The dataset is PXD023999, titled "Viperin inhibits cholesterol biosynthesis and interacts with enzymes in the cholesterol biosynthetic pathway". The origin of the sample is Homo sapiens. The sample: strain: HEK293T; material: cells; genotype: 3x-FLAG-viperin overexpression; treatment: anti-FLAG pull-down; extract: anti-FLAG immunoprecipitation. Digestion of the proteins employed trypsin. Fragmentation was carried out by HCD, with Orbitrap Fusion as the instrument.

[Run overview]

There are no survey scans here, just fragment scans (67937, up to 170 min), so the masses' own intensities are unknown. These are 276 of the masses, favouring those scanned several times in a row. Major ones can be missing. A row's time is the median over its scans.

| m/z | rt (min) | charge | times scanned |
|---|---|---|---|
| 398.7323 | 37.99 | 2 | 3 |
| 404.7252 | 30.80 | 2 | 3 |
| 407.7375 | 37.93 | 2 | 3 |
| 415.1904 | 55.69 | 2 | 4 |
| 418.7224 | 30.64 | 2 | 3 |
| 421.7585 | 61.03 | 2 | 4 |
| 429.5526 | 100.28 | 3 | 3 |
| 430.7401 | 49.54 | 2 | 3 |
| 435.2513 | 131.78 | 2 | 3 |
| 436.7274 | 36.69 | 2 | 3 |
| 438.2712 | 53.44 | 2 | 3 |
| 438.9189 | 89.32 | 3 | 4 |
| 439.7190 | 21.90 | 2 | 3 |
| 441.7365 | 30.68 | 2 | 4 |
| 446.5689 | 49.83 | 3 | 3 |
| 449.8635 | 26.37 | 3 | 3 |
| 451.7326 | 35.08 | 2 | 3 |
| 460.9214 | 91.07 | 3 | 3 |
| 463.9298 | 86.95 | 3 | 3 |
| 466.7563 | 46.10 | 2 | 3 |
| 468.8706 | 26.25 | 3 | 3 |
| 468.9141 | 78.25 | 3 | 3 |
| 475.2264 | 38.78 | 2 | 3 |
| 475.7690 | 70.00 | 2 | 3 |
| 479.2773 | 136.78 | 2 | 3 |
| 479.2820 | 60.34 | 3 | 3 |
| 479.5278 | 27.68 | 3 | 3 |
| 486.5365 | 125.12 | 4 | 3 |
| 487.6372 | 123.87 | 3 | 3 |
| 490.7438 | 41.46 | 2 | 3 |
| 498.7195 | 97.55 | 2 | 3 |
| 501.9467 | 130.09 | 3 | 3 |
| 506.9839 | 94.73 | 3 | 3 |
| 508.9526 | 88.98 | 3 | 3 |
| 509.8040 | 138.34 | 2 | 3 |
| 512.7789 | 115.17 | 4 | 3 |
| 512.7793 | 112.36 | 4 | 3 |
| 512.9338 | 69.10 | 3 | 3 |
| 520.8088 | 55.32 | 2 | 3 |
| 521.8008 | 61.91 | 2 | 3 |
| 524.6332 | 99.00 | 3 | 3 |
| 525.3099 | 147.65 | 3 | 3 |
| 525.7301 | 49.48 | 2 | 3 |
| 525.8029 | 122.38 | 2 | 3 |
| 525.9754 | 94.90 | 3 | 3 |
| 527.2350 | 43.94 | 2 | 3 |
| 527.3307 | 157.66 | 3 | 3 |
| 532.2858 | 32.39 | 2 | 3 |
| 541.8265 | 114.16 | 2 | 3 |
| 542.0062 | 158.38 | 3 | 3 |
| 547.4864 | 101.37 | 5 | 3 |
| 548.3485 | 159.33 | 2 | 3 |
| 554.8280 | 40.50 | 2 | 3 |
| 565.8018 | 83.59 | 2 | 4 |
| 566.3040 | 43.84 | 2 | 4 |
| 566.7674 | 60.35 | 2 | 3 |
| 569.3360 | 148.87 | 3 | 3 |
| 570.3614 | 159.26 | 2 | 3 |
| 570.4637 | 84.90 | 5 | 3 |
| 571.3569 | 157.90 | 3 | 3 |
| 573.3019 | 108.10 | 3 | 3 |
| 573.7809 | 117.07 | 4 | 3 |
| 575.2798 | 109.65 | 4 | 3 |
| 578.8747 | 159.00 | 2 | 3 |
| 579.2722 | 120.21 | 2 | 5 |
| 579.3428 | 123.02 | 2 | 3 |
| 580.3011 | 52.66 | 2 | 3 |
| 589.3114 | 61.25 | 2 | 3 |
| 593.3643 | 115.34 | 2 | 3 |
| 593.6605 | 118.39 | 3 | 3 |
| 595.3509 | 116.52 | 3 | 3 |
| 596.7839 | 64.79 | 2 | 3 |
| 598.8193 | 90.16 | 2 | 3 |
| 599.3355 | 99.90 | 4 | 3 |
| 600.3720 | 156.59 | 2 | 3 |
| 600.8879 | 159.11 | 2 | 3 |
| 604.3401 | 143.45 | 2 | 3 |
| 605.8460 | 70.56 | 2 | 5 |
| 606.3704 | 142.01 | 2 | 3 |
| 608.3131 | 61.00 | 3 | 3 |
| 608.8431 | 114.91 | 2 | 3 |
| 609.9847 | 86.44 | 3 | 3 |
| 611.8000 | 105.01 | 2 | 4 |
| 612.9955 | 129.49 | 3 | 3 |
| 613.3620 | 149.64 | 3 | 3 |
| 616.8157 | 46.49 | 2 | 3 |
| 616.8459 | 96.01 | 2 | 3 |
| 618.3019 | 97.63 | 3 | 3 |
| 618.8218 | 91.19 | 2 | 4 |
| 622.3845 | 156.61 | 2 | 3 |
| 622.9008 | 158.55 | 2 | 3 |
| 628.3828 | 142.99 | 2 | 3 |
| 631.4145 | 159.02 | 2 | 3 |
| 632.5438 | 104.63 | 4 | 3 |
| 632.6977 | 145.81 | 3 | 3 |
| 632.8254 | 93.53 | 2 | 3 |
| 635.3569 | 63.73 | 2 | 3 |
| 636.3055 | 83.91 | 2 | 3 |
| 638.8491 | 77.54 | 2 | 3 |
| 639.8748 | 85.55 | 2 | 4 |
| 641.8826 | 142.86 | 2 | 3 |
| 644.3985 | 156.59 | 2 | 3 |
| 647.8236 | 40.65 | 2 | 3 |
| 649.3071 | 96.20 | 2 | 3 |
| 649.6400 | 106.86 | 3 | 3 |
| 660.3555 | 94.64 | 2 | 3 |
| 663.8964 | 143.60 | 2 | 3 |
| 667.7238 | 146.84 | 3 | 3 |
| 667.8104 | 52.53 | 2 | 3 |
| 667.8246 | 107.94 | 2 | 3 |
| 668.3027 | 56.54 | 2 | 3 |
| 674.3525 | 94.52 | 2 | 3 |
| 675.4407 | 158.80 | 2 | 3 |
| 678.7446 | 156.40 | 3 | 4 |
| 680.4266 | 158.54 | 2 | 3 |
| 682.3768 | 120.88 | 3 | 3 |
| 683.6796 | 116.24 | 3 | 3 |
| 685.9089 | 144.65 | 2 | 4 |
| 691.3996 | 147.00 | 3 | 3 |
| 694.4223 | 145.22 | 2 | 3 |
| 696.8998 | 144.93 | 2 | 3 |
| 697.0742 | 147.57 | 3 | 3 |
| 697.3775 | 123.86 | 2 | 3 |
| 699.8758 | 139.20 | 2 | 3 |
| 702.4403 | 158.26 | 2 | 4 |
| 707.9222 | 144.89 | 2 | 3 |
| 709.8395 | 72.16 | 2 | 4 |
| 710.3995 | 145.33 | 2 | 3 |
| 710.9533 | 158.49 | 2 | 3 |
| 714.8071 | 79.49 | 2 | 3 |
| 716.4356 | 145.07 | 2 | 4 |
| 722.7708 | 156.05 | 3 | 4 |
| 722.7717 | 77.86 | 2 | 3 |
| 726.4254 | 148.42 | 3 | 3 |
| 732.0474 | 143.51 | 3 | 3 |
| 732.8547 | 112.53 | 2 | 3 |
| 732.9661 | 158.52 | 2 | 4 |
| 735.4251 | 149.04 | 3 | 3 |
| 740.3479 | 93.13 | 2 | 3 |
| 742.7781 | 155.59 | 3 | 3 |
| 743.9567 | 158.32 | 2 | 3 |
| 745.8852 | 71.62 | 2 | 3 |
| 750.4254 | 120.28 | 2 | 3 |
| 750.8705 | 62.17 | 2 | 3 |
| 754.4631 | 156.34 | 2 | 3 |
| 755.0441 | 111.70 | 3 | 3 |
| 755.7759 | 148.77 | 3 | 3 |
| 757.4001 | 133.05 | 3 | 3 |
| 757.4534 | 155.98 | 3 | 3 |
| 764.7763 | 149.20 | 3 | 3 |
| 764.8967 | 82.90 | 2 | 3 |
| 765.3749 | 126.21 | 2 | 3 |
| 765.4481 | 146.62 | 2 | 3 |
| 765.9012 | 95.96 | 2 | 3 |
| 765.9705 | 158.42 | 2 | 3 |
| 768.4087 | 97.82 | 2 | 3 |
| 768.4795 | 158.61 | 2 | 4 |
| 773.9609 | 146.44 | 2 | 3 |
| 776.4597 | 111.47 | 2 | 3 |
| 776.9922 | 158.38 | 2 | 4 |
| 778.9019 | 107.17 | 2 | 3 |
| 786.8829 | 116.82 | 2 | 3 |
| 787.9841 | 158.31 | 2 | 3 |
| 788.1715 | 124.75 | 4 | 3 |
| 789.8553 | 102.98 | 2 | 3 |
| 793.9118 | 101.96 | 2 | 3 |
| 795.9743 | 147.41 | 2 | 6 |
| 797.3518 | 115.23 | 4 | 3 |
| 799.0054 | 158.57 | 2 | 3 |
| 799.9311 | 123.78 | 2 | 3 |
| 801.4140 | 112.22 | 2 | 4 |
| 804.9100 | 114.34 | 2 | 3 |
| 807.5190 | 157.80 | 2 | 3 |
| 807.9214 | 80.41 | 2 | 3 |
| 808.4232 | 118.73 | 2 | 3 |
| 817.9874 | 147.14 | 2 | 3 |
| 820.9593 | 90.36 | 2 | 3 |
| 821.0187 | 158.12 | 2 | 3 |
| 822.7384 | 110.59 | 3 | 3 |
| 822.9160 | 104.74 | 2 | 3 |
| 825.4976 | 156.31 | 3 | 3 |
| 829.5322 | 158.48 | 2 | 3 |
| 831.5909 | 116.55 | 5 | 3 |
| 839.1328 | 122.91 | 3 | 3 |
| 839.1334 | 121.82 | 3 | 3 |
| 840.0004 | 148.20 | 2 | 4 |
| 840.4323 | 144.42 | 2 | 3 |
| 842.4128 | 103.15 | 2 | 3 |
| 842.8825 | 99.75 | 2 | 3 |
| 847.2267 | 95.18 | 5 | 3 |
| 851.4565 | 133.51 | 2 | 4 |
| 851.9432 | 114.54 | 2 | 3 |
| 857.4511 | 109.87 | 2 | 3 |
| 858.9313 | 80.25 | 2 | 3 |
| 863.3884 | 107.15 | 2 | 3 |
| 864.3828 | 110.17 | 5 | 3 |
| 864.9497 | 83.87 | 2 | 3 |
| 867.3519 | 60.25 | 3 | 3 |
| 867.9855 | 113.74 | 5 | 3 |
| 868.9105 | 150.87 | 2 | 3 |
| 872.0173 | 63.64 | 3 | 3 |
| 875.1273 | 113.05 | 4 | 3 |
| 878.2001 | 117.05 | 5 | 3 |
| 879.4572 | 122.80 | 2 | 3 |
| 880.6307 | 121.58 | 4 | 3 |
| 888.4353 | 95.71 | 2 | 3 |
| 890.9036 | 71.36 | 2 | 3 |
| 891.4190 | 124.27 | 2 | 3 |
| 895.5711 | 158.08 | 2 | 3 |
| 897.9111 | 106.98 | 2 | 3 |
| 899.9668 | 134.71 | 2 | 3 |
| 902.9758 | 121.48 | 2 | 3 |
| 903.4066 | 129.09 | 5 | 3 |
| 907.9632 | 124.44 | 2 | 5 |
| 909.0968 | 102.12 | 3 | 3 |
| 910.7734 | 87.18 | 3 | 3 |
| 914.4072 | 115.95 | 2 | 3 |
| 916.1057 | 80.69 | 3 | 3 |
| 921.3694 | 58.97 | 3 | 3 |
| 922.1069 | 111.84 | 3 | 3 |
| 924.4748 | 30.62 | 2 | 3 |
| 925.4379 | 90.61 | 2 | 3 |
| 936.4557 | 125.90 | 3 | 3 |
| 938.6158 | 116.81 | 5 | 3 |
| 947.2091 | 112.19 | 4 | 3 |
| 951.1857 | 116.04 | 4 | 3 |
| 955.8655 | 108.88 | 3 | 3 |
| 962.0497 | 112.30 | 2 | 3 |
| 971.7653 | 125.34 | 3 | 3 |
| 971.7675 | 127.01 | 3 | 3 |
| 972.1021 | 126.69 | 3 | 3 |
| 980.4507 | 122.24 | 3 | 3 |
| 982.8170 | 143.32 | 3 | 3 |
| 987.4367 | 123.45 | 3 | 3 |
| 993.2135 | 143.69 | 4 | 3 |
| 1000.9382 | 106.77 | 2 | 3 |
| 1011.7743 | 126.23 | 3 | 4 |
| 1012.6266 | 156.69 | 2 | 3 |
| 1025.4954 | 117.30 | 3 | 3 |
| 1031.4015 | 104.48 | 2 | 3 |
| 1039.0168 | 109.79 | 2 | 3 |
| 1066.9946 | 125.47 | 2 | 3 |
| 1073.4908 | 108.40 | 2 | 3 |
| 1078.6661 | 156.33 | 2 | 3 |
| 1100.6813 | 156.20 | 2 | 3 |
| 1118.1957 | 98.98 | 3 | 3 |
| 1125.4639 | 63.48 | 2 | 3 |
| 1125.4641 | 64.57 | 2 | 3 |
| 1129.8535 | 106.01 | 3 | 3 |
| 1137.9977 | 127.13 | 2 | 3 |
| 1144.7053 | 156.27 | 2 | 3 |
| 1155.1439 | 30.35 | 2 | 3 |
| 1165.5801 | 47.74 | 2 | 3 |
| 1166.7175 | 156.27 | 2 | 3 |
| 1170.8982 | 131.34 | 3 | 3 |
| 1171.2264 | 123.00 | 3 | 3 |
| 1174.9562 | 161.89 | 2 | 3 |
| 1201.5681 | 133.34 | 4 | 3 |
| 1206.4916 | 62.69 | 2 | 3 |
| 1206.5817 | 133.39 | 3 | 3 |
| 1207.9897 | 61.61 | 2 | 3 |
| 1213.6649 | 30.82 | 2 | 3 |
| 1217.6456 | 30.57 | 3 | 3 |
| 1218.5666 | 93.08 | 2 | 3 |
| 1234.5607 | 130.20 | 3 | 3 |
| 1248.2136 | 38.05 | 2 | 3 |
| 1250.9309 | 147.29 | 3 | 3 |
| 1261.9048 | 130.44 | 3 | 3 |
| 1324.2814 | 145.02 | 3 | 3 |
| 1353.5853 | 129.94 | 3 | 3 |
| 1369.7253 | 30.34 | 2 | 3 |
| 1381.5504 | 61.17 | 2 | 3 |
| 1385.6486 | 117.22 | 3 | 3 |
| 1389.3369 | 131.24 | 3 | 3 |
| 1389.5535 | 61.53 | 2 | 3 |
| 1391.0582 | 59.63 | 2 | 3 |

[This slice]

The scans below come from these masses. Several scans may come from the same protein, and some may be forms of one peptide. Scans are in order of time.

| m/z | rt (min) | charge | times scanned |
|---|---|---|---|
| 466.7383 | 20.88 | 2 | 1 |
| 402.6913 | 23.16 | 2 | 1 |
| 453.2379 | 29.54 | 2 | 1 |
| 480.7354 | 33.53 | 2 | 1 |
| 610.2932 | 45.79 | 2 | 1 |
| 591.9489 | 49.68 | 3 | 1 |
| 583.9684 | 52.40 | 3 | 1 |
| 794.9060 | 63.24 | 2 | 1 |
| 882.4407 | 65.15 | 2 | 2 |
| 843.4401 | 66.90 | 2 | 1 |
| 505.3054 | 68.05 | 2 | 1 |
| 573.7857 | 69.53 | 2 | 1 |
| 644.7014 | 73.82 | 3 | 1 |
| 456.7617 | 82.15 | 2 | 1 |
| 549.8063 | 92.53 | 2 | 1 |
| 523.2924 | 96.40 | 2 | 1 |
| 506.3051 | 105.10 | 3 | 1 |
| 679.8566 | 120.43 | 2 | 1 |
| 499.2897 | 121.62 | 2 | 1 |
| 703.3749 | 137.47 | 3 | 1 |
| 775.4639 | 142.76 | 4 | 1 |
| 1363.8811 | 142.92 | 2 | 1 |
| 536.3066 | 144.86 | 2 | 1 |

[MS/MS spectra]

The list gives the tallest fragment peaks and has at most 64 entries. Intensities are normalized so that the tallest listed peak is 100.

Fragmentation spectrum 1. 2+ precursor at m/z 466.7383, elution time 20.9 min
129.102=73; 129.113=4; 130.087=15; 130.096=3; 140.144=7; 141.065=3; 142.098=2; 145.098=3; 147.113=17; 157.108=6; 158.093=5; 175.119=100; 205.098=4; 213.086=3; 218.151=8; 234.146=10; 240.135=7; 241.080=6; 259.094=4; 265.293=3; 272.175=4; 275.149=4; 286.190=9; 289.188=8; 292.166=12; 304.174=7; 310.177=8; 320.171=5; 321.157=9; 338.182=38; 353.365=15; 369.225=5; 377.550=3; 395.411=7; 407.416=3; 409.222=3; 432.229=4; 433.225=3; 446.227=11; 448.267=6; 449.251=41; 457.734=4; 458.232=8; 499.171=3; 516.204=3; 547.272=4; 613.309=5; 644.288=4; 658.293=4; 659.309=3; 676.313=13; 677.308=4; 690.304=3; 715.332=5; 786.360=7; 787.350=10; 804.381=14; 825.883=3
Best candidate: KQEEEAAK - 99%
Source protein: GRB10-interacting GYF protein 2 (GIGYF2, Q6Y7W6)
Assignments:
ion	m/z
y1-H2O	129.102
y1-NH3	130.087
y1	147.113
y2	218.151
b2-NH3	240.135
y3	289.188
p-H2O++	457.734
p-NH3++	458.232
y5	547.272
b5	644.288
y6-H2O	658.293
y6	676.313
b6	715.332
b7	786.360
y7-NH3	787.350
y7	804.381

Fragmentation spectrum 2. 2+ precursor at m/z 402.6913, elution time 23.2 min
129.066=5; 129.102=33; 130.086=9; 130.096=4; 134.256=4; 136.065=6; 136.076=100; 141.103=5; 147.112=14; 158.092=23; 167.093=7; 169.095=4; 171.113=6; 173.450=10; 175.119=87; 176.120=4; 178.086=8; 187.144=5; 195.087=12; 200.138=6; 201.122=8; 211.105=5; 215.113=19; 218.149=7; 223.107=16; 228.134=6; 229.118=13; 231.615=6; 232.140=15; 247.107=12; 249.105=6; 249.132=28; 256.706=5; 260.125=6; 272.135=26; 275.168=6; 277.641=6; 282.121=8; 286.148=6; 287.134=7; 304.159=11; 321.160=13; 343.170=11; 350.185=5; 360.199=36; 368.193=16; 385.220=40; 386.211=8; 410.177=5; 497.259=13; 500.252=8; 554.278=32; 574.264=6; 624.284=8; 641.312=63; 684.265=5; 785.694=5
Best candidate: YSGHQGR - 99%
Source protein: Nucleolar RNA helicase 2 (DDX21, Q9NR30)
Assignments:
ion	m/z
Y immonium	136.076
y1-NH3	158.092
int(GH-CO)	167.093
y1	175.119
y1 13C	176.120
int(GH)	195.087
y2-NH3	215.113
a2	223.107
y2	232.140
y4++	249.132
y5++	277.641
int(SGH)	282.121
y6++	321.160
y3-NH3	343.170
y3	360.199
int(SGHQ)	410.177
y4	497.259
y5	554.278
y6-NH3	624.284
y6	641.312

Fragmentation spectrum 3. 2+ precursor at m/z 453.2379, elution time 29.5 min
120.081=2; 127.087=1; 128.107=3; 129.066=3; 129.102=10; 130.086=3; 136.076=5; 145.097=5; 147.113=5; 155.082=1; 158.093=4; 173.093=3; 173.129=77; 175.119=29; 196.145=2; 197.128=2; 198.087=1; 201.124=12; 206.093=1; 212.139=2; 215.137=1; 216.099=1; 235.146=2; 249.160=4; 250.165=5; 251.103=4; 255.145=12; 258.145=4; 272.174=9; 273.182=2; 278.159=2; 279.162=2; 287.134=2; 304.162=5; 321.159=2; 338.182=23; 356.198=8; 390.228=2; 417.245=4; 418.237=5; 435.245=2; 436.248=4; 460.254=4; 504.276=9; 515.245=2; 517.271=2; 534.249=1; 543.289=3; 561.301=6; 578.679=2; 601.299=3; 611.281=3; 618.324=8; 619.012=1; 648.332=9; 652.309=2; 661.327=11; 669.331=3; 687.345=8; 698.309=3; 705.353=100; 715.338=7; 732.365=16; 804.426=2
Best candidate: TVGSTSTPR - 99%
Source protein: Membrane-associated tyrosine- and threonine-specific cdc2-inhibitory kinase (PKMYT1, Q99640)
Assignments:
ion	m/z
y1-NH3	158.093
a2	173.129
y1	175.119
b2	201.124
y2-NH3	255.145
b3	258.145
y2	272.174
y3-NH3	356.198
y4	460.254
b6-H2O	515.245
y5-H2O	543.289
y5	561.301
y6	648.332
y7-H2O	687.345
y7	705.353
y8	804.426
Probable second peptide in the scan: ATNNSLER (2+), giving b2 173.093, b3 287.134, y2 304.162, y3 417.245, y4 504.276, b6 601.299, y5 618.324, y6 732.365

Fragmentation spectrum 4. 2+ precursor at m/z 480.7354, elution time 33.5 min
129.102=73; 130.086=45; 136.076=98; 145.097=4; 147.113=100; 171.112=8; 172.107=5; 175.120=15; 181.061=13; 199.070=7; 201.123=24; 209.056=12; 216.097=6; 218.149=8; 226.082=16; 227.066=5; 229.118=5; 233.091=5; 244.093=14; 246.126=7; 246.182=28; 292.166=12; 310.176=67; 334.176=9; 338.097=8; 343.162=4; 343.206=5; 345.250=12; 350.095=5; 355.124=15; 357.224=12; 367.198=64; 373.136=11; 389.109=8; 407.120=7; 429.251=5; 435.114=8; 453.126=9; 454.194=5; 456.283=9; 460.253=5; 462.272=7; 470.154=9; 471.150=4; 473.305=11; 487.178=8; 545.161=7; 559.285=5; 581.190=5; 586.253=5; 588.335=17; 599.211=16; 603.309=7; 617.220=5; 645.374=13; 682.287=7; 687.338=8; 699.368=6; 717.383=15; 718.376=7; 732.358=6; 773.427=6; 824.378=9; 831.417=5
Best candidate: ENEDQVVK - 99%
Source protein: 2-hydroxyacyl-CoA lyase 2 (ILVBL, A1L0T0)
Assignments:
ion	m/z
y1-H2O	129.102
y1-NH3	130.086
y1	147.113
a2	216.097
b2-H2O	226.082
b2-NH3	227.066
b2	244.093
y2	246.182
int(DQV)	343.162
y3	345.250
b3-H2O	355.124
b3	373.136
y4-NH3	456.283
b4-H2O	470.154
y4	473.305
int(NEDQ)	487.178
y5	588.335
y6-H2O	699.368
y6	717.383
y7	831.417

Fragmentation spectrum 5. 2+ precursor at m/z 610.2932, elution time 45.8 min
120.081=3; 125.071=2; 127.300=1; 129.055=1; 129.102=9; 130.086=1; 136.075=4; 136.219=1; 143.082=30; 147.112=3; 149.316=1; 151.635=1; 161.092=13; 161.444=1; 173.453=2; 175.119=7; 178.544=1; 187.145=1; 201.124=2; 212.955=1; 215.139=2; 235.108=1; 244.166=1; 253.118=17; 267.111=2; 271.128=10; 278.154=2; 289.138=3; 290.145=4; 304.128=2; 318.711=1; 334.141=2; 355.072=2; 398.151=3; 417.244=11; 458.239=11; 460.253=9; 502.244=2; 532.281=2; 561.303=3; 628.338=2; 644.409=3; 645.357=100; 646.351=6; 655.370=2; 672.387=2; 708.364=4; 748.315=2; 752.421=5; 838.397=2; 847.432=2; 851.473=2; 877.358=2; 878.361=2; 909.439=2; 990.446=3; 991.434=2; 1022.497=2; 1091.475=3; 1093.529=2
Best candidate: KTLEEDVDDR - 90%
Source protein: Nucleolar GTP-binding protein 2 (GNL2, Q13823)
Assignments:
ion	m/z
y1	175.119
y2	290.145
y6	748.315
y7	877.358
y7 13C	878.361
y8	990.446
y9	1091.475

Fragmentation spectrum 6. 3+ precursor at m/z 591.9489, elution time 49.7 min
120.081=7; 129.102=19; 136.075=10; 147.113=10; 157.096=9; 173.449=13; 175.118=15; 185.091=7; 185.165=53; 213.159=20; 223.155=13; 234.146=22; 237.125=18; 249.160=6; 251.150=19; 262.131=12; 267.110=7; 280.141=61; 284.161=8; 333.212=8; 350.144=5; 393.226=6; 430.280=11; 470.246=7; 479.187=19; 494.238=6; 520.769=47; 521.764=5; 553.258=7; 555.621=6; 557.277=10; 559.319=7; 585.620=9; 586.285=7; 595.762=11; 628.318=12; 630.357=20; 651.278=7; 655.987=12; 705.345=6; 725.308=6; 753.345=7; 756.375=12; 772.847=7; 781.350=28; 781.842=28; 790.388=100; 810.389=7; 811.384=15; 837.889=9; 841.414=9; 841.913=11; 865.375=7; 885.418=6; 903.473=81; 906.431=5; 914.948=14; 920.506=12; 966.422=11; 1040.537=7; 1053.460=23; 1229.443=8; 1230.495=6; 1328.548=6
Best candidate: VILEEHSTC(+57.02)ENEVSK - 99%
Source protein: Intron Large complex component GCFC2 (GCFC2, P16383)
Assignments:
ion	m/z
y1-H2O	129.102
y1	147.113
a2	185.165
b2	213.159
y2	234.146
y5-NH3++	280.141
y3	333.212
y10++	595.762
y11-H2O++	651.278
y6	705.345
y13++	781.350
y14++	837.889
y7	865.375
y8	966.422
y9	1053.460
Probable second peptide in the scan: AAHLC(+57.02)AEAALR (2+), giving y1 175.118, b4 393.226, y4 430.280, b5 553.258, y5 559.319, y6 630.357, y7 790.388, y8 903.473, y9 1040.537

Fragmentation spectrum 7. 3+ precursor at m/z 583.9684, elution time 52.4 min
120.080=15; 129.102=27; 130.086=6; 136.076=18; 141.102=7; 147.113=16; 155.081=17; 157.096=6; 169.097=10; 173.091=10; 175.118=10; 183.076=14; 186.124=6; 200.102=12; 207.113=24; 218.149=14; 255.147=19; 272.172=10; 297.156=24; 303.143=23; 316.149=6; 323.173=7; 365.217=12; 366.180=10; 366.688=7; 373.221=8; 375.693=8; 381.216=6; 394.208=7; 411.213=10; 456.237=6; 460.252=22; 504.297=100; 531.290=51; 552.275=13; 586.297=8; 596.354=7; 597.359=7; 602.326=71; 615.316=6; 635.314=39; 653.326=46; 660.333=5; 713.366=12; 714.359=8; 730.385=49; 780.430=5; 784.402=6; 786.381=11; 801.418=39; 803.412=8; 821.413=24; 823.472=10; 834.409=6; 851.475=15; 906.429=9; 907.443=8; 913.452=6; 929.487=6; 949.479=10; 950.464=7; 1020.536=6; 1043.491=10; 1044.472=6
Best candidate: SPAGPAATPAQAQAASTPR - 99%
Source protein: Treacle protein (TCOF1, Q13428)
Assignments:
ion	m/z
int(PA-CO)	141.102
int(GP)	155.081
a2	157.096
int(PA)	169.097
int(AT)	173.091
y1	175.118
int(AQ)	200.102
y2-NH3	255.147
y2	272.172
int(PAQ)	297.156
int(PAGP)	323.173
y3	373.221
int(PAGPA)	394.208
y9-H2O++	456.237
y4	460.252
y5	531.290
b7	552.275
y6	602.326
b8-H2O	635.314
b8	653.326
y7-NH3	713.366
y7	730.385
y8-NH3	784.402
y8	801.418
b10-H2O	803.412
b10	821.413
y9	929.487
b11	949.479

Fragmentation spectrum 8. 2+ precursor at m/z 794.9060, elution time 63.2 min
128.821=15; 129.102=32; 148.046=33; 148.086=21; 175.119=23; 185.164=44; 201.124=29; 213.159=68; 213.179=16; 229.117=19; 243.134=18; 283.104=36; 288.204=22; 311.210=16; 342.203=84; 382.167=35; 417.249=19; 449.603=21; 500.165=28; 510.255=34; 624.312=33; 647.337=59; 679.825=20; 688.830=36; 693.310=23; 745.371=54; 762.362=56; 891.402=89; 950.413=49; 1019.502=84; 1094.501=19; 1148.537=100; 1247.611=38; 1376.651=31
Best candidate: VLEVEKEDTEELR - 99%
Source protein: G patch domain-containing protein 8 (GPATCH8, Q9UKJ3)
Assignments:
ion	m/z
y1	175.119
a2	185.164
int(EV-CO)	201.124
b2	213.159
int(EV)	229.117
int(LE)	243.134
y2	288.204
b3	342.203
y3	417.249
y8++	510.255
y10++	624.312
y5	647.337
y11-H2O++	679.825
y11++	688.830
y12++	745.371
y6	762.362
y7	891.402
y8	1019.502
y9	1148.537
y10	1247.611
y11	1376.651

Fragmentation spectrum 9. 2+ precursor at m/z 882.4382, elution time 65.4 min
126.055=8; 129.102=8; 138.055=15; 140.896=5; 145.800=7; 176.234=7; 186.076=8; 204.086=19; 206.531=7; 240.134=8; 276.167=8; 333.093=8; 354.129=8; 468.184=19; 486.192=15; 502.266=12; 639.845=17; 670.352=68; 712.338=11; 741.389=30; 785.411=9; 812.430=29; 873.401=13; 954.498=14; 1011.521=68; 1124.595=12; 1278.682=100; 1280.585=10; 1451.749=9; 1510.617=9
Best candidate: AGGGAGDPGLGAAAAPAPETR - 90%
Source protein: Ras-related protein Rab-32 (RAB32, Q13637)
Assignments:
ion	m/z
int(AAP)	240.134
y2	276.167
b7-H2O	468.184
b7	486.192
y4	502.266
y14++	639.845
y6	670.352
y7	741.389
y8	812.430
y10	954.498
y11	1011.521
y12	1124.595
y14	1278.682

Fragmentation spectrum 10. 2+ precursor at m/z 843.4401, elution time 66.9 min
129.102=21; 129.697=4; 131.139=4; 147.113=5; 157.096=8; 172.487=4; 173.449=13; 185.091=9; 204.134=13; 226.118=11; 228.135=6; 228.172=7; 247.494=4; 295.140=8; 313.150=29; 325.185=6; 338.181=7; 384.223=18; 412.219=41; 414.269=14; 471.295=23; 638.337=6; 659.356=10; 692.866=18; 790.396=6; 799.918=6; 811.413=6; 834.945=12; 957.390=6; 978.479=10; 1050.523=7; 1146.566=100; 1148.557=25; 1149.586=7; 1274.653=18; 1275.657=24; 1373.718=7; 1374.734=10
Best candidate: SPQVKPASTMGMGPLGK - 99%
Source protein: Treacle protein (TCOF1, Q13428)
Assignments:
ion	m/z
y1-H2O	129.102
y1	147.113
a2	157.096
b2	185.091
y2	204.134
int(PQ)	226.118
int(QV)	228.135
int(VK)	228.172
b3-H2O	295.140
b3	313.150
int(PQV)	325.185
a4	384.223
b4	412.219
y4	414.269
y5	471.295
y7	659.356
y8	790.396
y16++	799.918
y10	978.479
y12	1146.566
y13	1274.653
y13 13C	1275.657
y14	1373.718

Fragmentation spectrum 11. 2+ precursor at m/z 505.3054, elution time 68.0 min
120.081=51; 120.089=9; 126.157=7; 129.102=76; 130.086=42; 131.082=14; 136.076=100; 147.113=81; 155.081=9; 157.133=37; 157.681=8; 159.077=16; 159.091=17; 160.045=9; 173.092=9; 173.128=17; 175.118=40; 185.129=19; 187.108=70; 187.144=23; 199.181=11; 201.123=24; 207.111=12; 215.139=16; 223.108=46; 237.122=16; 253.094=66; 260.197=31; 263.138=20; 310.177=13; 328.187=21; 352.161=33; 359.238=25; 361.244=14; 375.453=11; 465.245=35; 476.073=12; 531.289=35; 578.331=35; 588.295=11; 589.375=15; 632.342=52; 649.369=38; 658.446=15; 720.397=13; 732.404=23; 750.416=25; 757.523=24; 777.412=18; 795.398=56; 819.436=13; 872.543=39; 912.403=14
Best candidate: HDVLLATLK - 99%
Source protein: Transport and Golgi organization protein 6 homolog (TANGO6, Q9C0B7)
Assignments:
ion	m/z
y1-H2O	129.102
y1-NH3	130.086
y1	147.113
b2	253.094
y2	260.197
int(DVL)	328.187
b3	352.161
y3	361.244
b4	465.245
b5	578.331
b6	649.369
y6	658.446
b7-H2O	732.404
b7	750.416
y7	757.523
y8	872.543

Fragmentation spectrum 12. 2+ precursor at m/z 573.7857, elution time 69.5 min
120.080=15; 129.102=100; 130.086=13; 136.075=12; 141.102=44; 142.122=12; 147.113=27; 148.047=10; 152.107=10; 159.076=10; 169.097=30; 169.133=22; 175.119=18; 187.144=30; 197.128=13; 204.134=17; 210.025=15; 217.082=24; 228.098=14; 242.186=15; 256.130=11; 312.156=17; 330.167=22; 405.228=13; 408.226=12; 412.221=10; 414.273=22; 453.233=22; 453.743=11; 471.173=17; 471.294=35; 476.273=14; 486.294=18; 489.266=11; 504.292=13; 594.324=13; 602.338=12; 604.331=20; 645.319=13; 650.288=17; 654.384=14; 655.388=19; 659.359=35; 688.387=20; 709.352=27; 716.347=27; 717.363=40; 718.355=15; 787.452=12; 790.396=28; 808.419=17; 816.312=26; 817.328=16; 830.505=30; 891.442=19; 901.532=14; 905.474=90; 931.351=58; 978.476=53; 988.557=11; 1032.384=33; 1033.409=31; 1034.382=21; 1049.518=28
Compared with scan 10, this peptide measures about 539.31 Da lighter. Shared peaks include that scan's y1, y2, y4, y5, y7, y8 and y10.
Best candidate: PASTMGMGPLGK - 99%
Source protein: Treacle protein (TCOF1, Q13428)
Assignments:
ion	m/z
y1-H2O	129.102
y1-NH3	130.086
a2	141.102
y1	147.113
b2	169.097
y2	204.134
b3	256.130
y4	414.273
y5	471.294
y6	602.338
y7	659.359
y8	790.396
y9	891.442
y10	978.476
y11	1049.518

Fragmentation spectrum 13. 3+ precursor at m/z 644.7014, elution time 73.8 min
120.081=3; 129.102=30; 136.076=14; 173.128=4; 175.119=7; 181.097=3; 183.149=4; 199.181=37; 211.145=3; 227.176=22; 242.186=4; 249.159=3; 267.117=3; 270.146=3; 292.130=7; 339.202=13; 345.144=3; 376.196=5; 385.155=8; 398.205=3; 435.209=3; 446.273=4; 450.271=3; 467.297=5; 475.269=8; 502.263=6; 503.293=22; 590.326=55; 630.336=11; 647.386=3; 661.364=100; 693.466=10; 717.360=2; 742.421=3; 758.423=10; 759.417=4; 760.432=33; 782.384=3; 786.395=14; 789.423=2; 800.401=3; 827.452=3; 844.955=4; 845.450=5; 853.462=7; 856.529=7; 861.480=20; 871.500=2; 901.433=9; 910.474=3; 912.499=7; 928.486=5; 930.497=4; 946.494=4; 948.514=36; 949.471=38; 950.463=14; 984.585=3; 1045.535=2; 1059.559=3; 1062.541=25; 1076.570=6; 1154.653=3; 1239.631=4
Best candidate: IIKPLQYQSTVASGTVAR - 99%
Source protein: Nucleolar GTP-binding protein 2 (GNL2, Q13823)
Assignments:
ion	m/z
Y immonium	136.076
y1	175.119
int(PL-CO)	183.149
a2	199.181
int(PL)	211.145
b2	227.176
int(IK)	242.186
int(QY)	292.130
int(PLQ)	339.202
y4	446.273
int(KPLQ)	467.297
int(PLQY)	502.263
y5	503.293
y6	590.326
y7	661.364
b6	693.466
int(PLQYQS)	717.360
y8-H2O	742.421
y8	760.432
y15++	789.423
y16-NH3++	844.955
y16-NH3++ 13C	845.450
y16++	853.462
b7	856.529
y9	861.480
y10-H2O	930.497
y10	948.514
b8	984.585
y11	1076.570
b10-H2O	1154.653
y12	1239.631

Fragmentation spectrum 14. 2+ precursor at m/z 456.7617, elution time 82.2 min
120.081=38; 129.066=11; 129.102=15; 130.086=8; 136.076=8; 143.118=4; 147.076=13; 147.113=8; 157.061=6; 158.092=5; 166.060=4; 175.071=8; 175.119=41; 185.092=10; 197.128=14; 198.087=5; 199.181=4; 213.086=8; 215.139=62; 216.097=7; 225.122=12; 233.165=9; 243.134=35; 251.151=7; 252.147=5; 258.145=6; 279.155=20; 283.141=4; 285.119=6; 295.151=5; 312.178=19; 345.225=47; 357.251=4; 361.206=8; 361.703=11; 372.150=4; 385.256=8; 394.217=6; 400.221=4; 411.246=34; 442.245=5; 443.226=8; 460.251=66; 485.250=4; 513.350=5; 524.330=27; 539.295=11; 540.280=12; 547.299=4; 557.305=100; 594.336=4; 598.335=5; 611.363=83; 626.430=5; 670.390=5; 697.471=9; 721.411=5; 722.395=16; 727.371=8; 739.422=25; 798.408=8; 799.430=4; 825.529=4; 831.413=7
Best candidate: IELPDLGR - 99%
Source protein: Lipoxygenase homology domain-containing protein 1 (LOXHD1, Q8IVV2)
Assignments:
ion	m/z
y1-NH3	158.092
y1	175.119
int(PD-CO)	185.092
int(PD)	213.086
a2	215.139
b2-H2O	225.122
b2	243.134
y5++	279.155
y3	345.225
y7++	400.221
y4-H2O	442.245
y4-NH3	443.226
y4	460.251
y5-H2O	539.295
y5-NH3	540.280
y5	557.305
y6	670.390
y7	799.430
Probable second peptide in the scan: FLPDAQALKPIR (3+), giving y3 385.256, y4 513.350, y6 697.471, y7 825.529

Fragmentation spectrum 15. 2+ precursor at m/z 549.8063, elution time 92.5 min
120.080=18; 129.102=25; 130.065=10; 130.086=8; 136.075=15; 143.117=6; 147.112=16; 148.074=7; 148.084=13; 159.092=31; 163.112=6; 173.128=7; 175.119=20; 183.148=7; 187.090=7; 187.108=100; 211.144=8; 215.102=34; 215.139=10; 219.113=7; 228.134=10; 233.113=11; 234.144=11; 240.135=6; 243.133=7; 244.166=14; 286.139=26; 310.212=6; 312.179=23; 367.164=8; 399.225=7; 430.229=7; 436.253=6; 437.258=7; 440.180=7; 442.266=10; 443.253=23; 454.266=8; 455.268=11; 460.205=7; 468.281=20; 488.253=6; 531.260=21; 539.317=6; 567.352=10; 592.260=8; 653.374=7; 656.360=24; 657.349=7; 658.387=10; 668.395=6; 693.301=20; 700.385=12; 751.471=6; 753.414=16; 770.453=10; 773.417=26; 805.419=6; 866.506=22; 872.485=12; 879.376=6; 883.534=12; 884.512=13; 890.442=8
Best candidate: DVAIKEPLVD - 98%
Source protein: Protein arginine N-methyltransferase 1 (PRMT1, Q99873)
Assignments:
ion	m/z
a2	187.108
b2	215.102
y2	233.113
b3	286.139
int(PLV)	310.212
b4	399.225
int(AIKE)	442.266
y4	443.253
int(IKEP)	468.281
b6	656.360
y6	700.385
b7	753.414
b8	866.506
y8	884.512

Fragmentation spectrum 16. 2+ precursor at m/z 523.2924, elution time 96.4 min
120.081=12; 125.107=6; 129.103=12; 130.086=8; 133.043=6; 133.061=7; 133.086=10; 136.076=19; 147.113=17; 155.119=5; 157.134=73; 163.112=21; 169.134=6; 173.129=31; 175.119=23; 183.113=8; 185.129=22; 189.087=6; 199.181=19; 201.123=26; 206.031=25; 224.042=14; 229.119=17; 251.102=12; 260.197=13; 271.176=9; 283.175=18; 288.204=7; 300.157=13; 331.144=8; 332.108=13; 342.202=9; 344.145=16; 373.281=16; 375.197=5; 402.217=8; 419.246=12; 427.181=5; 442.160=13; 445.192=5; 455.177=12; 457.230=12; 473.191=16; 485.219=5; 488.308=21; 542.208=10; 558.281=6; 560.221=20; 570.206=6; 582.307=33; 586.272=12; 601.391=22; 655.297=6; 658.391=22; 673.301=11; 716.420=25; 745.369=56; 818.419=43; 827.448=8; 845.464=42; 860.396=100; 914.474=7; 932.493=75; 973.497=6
Best candidate: LSEDIDLLK - 99%
Source protein: Centromere/kinetochore protein zw10 homolog (ZW10, O43264)
Assignments:
ion	m/z
y1-H2O	129.103
y1-NH3	130.086
y1	147.113
a2	173.129
b2-H2O	183.113
b2	201.123
y2	260.197
int(SED)	332.108
int(IDL)	342.202
int(DID)	344.145
y3	373.281
b4-H2O	427.181
b4	445.192
int(DIDL)	457.230
int(EDID)	473.191
y4	488.308
b5	558.281
y5	601.391
b6-H2O	655.297
b6	673.301
y6	716.420
y7-H2O	827.448
y7	845.464
y8	932.493
Probable second peptide in the scan: ALDYYMLR (2+), giving y1 175.119, b2 185.129, y2 288.204, b3 300.157, y3 419.246, y4 582.307, y5 745.369, y6 860.396

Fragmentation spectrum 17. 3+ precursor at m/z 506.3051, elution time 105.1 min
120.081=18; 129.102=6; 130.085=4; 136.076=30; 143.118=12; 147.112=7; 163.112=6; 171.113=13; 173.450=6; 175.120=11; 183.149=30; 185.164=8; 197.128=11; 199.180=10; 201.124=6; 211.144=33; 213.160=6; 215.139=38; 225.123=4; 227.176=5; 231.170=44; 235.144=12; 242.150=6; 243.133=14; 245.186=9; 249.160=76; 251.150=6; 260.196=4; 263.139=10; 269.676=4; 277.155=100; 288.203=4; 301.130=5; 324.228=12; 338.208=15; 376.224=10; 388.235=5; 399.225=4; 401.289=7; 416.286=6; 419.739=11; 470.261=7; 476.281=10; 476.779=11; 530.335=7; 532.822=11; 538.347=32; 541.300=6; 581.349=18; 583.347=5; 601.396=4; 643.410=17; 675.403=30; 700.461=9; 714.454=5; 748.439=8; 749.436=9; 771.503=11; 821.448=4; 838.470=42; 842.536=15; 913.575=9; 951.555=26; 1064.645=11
Best candidate: ELLPLIYHHLLR - 99%
Source protein: Treacle protein (TCOF1, Q13428)
Assignments:
ion	m/z
Y immonium	136.076
y1	175.120
a2	215.139
b2-H2O	225.123
b2	243.133
y4++	269.676
y2	288.203
int(LLP)	324.228
y5++	338.208
y3	401.289
y6++	419.739
y7++	476.281
y7++ 13C	476.779
y8++	532.822
y4	538.347
y9++	581.349
y5	675.403
y6-NH3	821.448
y6	838.470
y7	951.555
y8	1064.645

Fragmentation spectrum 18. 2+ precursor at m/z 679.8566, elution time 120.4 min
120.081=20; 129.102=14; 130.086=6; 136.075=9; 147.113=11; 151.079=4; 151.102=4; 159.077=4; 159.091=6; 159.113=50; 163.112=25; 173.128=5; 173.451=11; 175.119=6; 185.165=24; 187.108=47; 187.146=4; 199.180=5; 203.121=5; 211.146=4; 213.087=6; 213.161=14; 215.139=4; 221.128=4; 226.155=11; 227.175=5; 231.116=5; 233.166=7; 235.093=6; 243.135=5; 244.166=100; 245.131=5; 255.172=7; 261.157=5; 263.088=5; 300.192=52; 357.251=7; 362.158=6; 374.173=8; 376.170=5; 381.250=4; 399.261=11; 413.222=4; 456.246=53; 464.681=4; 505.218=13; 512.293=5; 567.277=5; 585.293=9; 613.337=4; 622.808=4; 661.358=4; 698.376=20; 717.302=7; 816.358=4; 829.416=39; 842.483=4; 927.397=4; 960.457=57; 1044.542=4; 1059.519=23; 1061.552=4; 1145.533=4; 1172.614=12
Best candidate: SVLVMMLEPDPK - 99%
Source protein: Membrane-associated tyrosine- and threonine-specific cdc2-inhibitory kinase (PKMYT1, Q99640)
Assignments:
ion	m/z
y1-H2O	129.102
y1-NH3	130.086
y1	147.113
a2	159.113
int(VL-CO)	185.165
b2	187.108
int(VM-CO)	203.121
int(PD)	213.087
int(VL)	213.161
int(LE-CO)	215.139
y2-H2O	226.155
int(VM)	231.116
int(MM-CO)	235.093
int(LE)	243.135
y2	244.166
int(ML)	245.131
int(MM)	263.088
b3	300.192
int(VMM)	362.158
int(MLE)	374.173
int(MML)	376.170
b4-H2O	381.250
b4	399.261
y4	456.246
int(MMLE)	505.218
b5-H2O	512.293
y5-H2O	567.277
y5	585.293
y6	698.376
y7	829.416
y8	960.457
y9	1059.519
y10	1172.614

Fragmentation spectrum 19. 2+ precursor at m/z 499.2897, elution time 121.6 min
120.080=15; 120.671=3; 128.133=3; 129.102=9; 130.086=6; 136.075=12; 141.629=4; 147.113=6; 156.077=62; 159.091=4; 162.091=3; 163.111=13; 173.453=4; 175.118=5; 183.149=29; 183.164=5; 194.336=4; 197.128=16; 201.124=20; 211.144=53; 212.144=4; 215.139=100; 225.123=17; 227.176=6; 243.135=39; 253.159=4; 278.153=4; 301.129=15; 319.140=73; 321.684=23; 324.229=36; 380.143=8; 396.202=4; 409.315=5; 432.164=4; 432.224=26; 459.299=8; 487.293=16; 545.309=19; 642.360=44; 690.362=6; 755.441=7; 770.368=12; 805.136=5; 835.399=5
Compared with scan 17, this peptide measures about 519.33 Da lighter. Recurring here: that scan's b2. Shifted by that mass, divided by the ion's charge: that scan's y5 to 156.077 (y1 here), y6 to 319.140 (y2 here), y7 to 432.224 (y3 here), y8 to 545.309 (y4 here), y9++ to 321.684 (y5++ here).
Best candidate: ELLPLIYH - 99%
Source protein: Treacle protein (TCOF1, Q13428)
Assignments:
ion	m/z
Y immonium	136.075
y1	156.077
int(LP-CO)	183.149
int(LP)	211.144
a2	215.139
b2-H2O	225.123
int(LL)	227.176
b2	243.135
y2-H2O	301.129
y2	319.140
y5++	321.684
int(LLP)	324.229
y3	432.224
int(PLIY)	487.293
y4	545.309
y5	642.360
y6	755.441

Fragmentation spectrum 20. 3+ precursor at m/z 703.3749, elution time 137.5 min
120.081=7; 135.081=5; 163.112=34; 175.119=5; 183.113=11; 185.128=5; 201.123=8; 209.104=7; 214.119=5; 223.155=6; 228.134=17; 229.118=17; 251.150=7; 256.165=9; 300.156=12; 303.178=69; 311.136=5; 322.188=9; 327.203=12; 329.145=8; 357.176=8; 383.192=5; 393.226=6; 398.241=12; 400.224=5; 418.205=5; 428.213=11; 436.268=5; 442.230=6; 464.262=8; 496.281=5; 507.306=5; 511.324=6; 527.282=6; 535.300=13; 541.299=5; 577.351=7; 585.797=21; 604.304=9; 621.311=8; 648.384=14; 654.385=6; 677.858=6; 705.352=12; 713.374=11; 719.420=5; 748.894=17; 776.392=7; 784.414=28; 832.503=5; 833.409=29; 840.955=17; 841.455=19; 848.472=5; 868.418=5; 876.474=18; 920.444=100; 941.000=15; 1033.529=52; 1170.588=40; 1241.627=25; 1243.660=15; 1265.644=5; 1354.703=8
Best candidate: GAVEALAAALAHISGATSVDQR - 99%
Source protein: Nucleolar RNA helicase 2 (DDX21, Q9NR30)
Assignments:
ion	m/z
y1	175.119
int(IS-H2O)	183.113
int(AL)	185.128
int(IS)	201.123
int(AH)	209.104
int(AAA)	214.119
int(HI-CO)	223.155
b3	228.134
int(VE)	229.118
int(HI)	251.150
int(ALA)	256.165
int(AVE)	300.156
y2	303.178
int(LAH)	322.188
int(ALAA)	327.203
b4	357.176
int(ALAH)	393.226
y3	418.205
b5	428.213
b6	541.299
y11++	585.797
y5	604.304
y12++	621.311
y13++	677.858
y6	705.352
y14++	713.374
y15++	748.894
y7	776.392
y16++	784.414
y8	833.409
y17++	840.955
y17++ 13C	841.455
y18++	876.474
y9	920.444
y19++	941.000
y10	1033.529
y11	1170.588
y12	1241.627
y13	1354.703

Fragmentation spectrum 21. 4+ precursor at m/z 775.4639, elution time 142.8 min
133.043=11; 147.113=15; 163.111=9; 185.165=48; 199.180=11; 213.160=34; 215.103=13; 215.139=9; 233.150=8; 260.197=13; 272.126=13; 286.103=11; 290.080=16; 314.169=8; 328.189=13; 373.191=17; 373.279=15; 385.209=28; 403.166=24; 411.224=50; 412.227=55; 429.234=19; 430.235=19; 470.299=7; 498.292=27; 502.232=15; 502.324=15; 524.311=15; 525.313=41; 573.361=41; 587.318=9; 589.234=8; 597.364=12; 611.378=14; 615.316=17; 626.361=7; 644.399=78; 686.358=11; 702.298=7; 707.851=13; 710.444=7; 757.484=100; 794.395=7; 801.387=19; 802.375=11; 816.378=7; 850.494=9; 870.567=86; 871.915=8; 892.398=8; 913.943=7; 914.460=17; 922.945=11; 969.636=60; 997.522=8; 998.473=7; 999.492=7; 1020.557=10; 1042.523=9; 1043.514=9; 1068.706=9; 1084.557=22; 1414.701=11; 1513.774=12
Best candidate: none found

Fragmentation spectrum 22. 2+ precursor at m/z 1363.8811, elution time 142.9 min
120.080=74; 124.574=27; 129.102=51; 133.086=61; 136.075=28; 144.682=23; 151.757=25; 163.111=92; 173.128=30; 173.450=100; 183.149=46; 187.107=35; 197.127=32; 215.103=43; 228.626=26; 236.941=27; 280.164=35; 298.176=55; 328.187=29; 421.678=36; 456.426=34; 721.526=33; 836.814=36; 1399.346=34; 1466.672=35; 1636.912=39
Best candidate: not identified

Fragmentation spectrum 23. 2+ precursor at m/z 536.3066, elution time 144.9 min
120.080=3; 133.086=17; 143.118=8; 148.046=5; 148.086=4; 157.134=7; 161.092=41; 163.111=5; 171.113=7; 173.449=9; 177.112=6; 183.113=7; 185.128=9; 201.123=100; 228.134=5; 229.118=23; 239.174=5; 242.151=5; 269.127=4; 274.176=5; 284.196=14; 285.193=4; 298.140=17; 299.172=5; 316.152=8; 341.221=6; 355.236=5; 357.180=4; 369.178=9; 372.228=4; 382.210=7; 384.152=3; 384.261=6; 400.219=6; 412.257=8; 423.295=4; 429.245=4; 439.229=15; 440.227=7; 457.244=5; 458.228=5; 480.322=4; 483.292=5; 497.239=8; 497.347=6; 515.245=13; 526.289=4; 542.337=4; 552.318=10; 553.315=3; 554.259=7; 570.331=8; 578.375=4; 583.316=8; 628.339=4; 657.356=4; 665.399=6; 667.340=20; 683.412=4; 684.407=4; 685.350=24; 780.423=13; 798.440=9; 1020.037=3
Best candidate: LQGTDIPTVK - 90%
Source protein: Zinc finger C2HC domain-containing protein 1B (ZC2HC1B, Q5TFG8)
Assignments:
ion	m/z
b2	242.151
b3	299.172
a4	372.228
b4-H2O	382.210
b4	400.219
b5-H2O	497.239
b5	515.245
b6	628.339

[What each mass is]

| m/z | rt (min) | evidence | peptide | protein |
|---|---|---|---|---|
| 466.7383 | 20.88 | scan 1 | KQEEEAAK | GIGYF2 |
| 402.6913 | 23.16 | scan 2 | YSGHQGR | DDX21 |
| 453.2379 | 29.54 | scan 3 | TVGSTSTPR | PKMYT1 |
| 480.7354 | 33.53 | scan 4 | ENEDQVVK | ILVBL |
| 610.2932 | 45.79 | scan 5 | KTLEEDVDDR | GNL2 |
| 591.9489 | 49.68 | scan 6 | VILEEHSTC(+57.02)ENEVSK | GCFC2 |
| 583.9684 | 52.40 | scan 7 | SPAGPAATPAQAQAASTPR | TCOF1 |
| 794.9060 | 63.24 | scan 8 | VLEVEKEDTEELR | GPATCH8 |
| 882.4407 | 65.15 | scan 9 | AGGGAGDPGLGAAAAPAPETR | RAB32 |
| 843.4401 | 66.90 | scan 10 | SPQVKPASTMGMGPLGK | TCOF1 |
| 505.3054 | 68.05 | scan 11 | HDVLLATLK | TANGO6 |
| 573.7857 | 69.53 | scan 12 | PASTMGMGPLGK | TCOF1 |
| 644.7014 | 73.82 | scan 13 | IIKPLQYQSTVASGTVAR | GNL2 |
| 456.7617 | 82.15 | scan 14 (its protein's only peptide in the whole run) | IELPDLGR | LOXHD1 (rests on one peptide) |
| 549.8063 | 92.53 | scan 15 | DVAIKEPLVD | PRMT1 |
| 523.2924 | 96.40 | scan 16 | LSEDIDLLK | ZW10 |
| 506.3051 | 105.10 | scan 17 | ELLPLIYHHLLR | TCOF1 |
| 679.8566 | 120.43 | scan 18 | SVLVMMLEPDPK | PKMYT1 |
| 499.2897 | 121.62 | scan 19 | ELLPLIYH | TCOF1 |
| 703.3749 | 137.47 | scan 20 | GAVEALAAALAHISGATSVDQR | DDX21 |
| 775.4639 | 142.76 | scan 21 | no label | - |
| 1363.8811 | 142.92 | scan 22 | no label | - |
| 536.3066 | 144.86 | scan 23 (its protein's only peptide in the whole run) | LQGTDIPTVK | ZC2HC1B (rests on one peptide) |

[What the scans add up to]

- Scans 2 and 20: 2 peptides of Nucleolar RNA helicase 2 (DDX21, Q9NR30). These scans cover residues 434-440 and 606-627 of its 783 residues.
- Scans 3 and 18: 2 peptides of Membrane-associated tyrosine- and threonine-specific cdc2-inhibitory kinase (PKMYT1, Q99640). These scans cover residues 334-345 and 449-457 of its 499 residues.
- Scans 5 and 13: 2 peptides of Nucleolar GTP-binding protein 2 (GNL2, Q13823). These scans cover residues 56-73 and 641-650 of its 731 residues.
- Scans 7, 10, 12, 17 and 19: 5 peptides of Treacle protein (TCOF1, Q13428). These scans cover residues 9-20, 503-519 and 967-985 of its 1488 residues.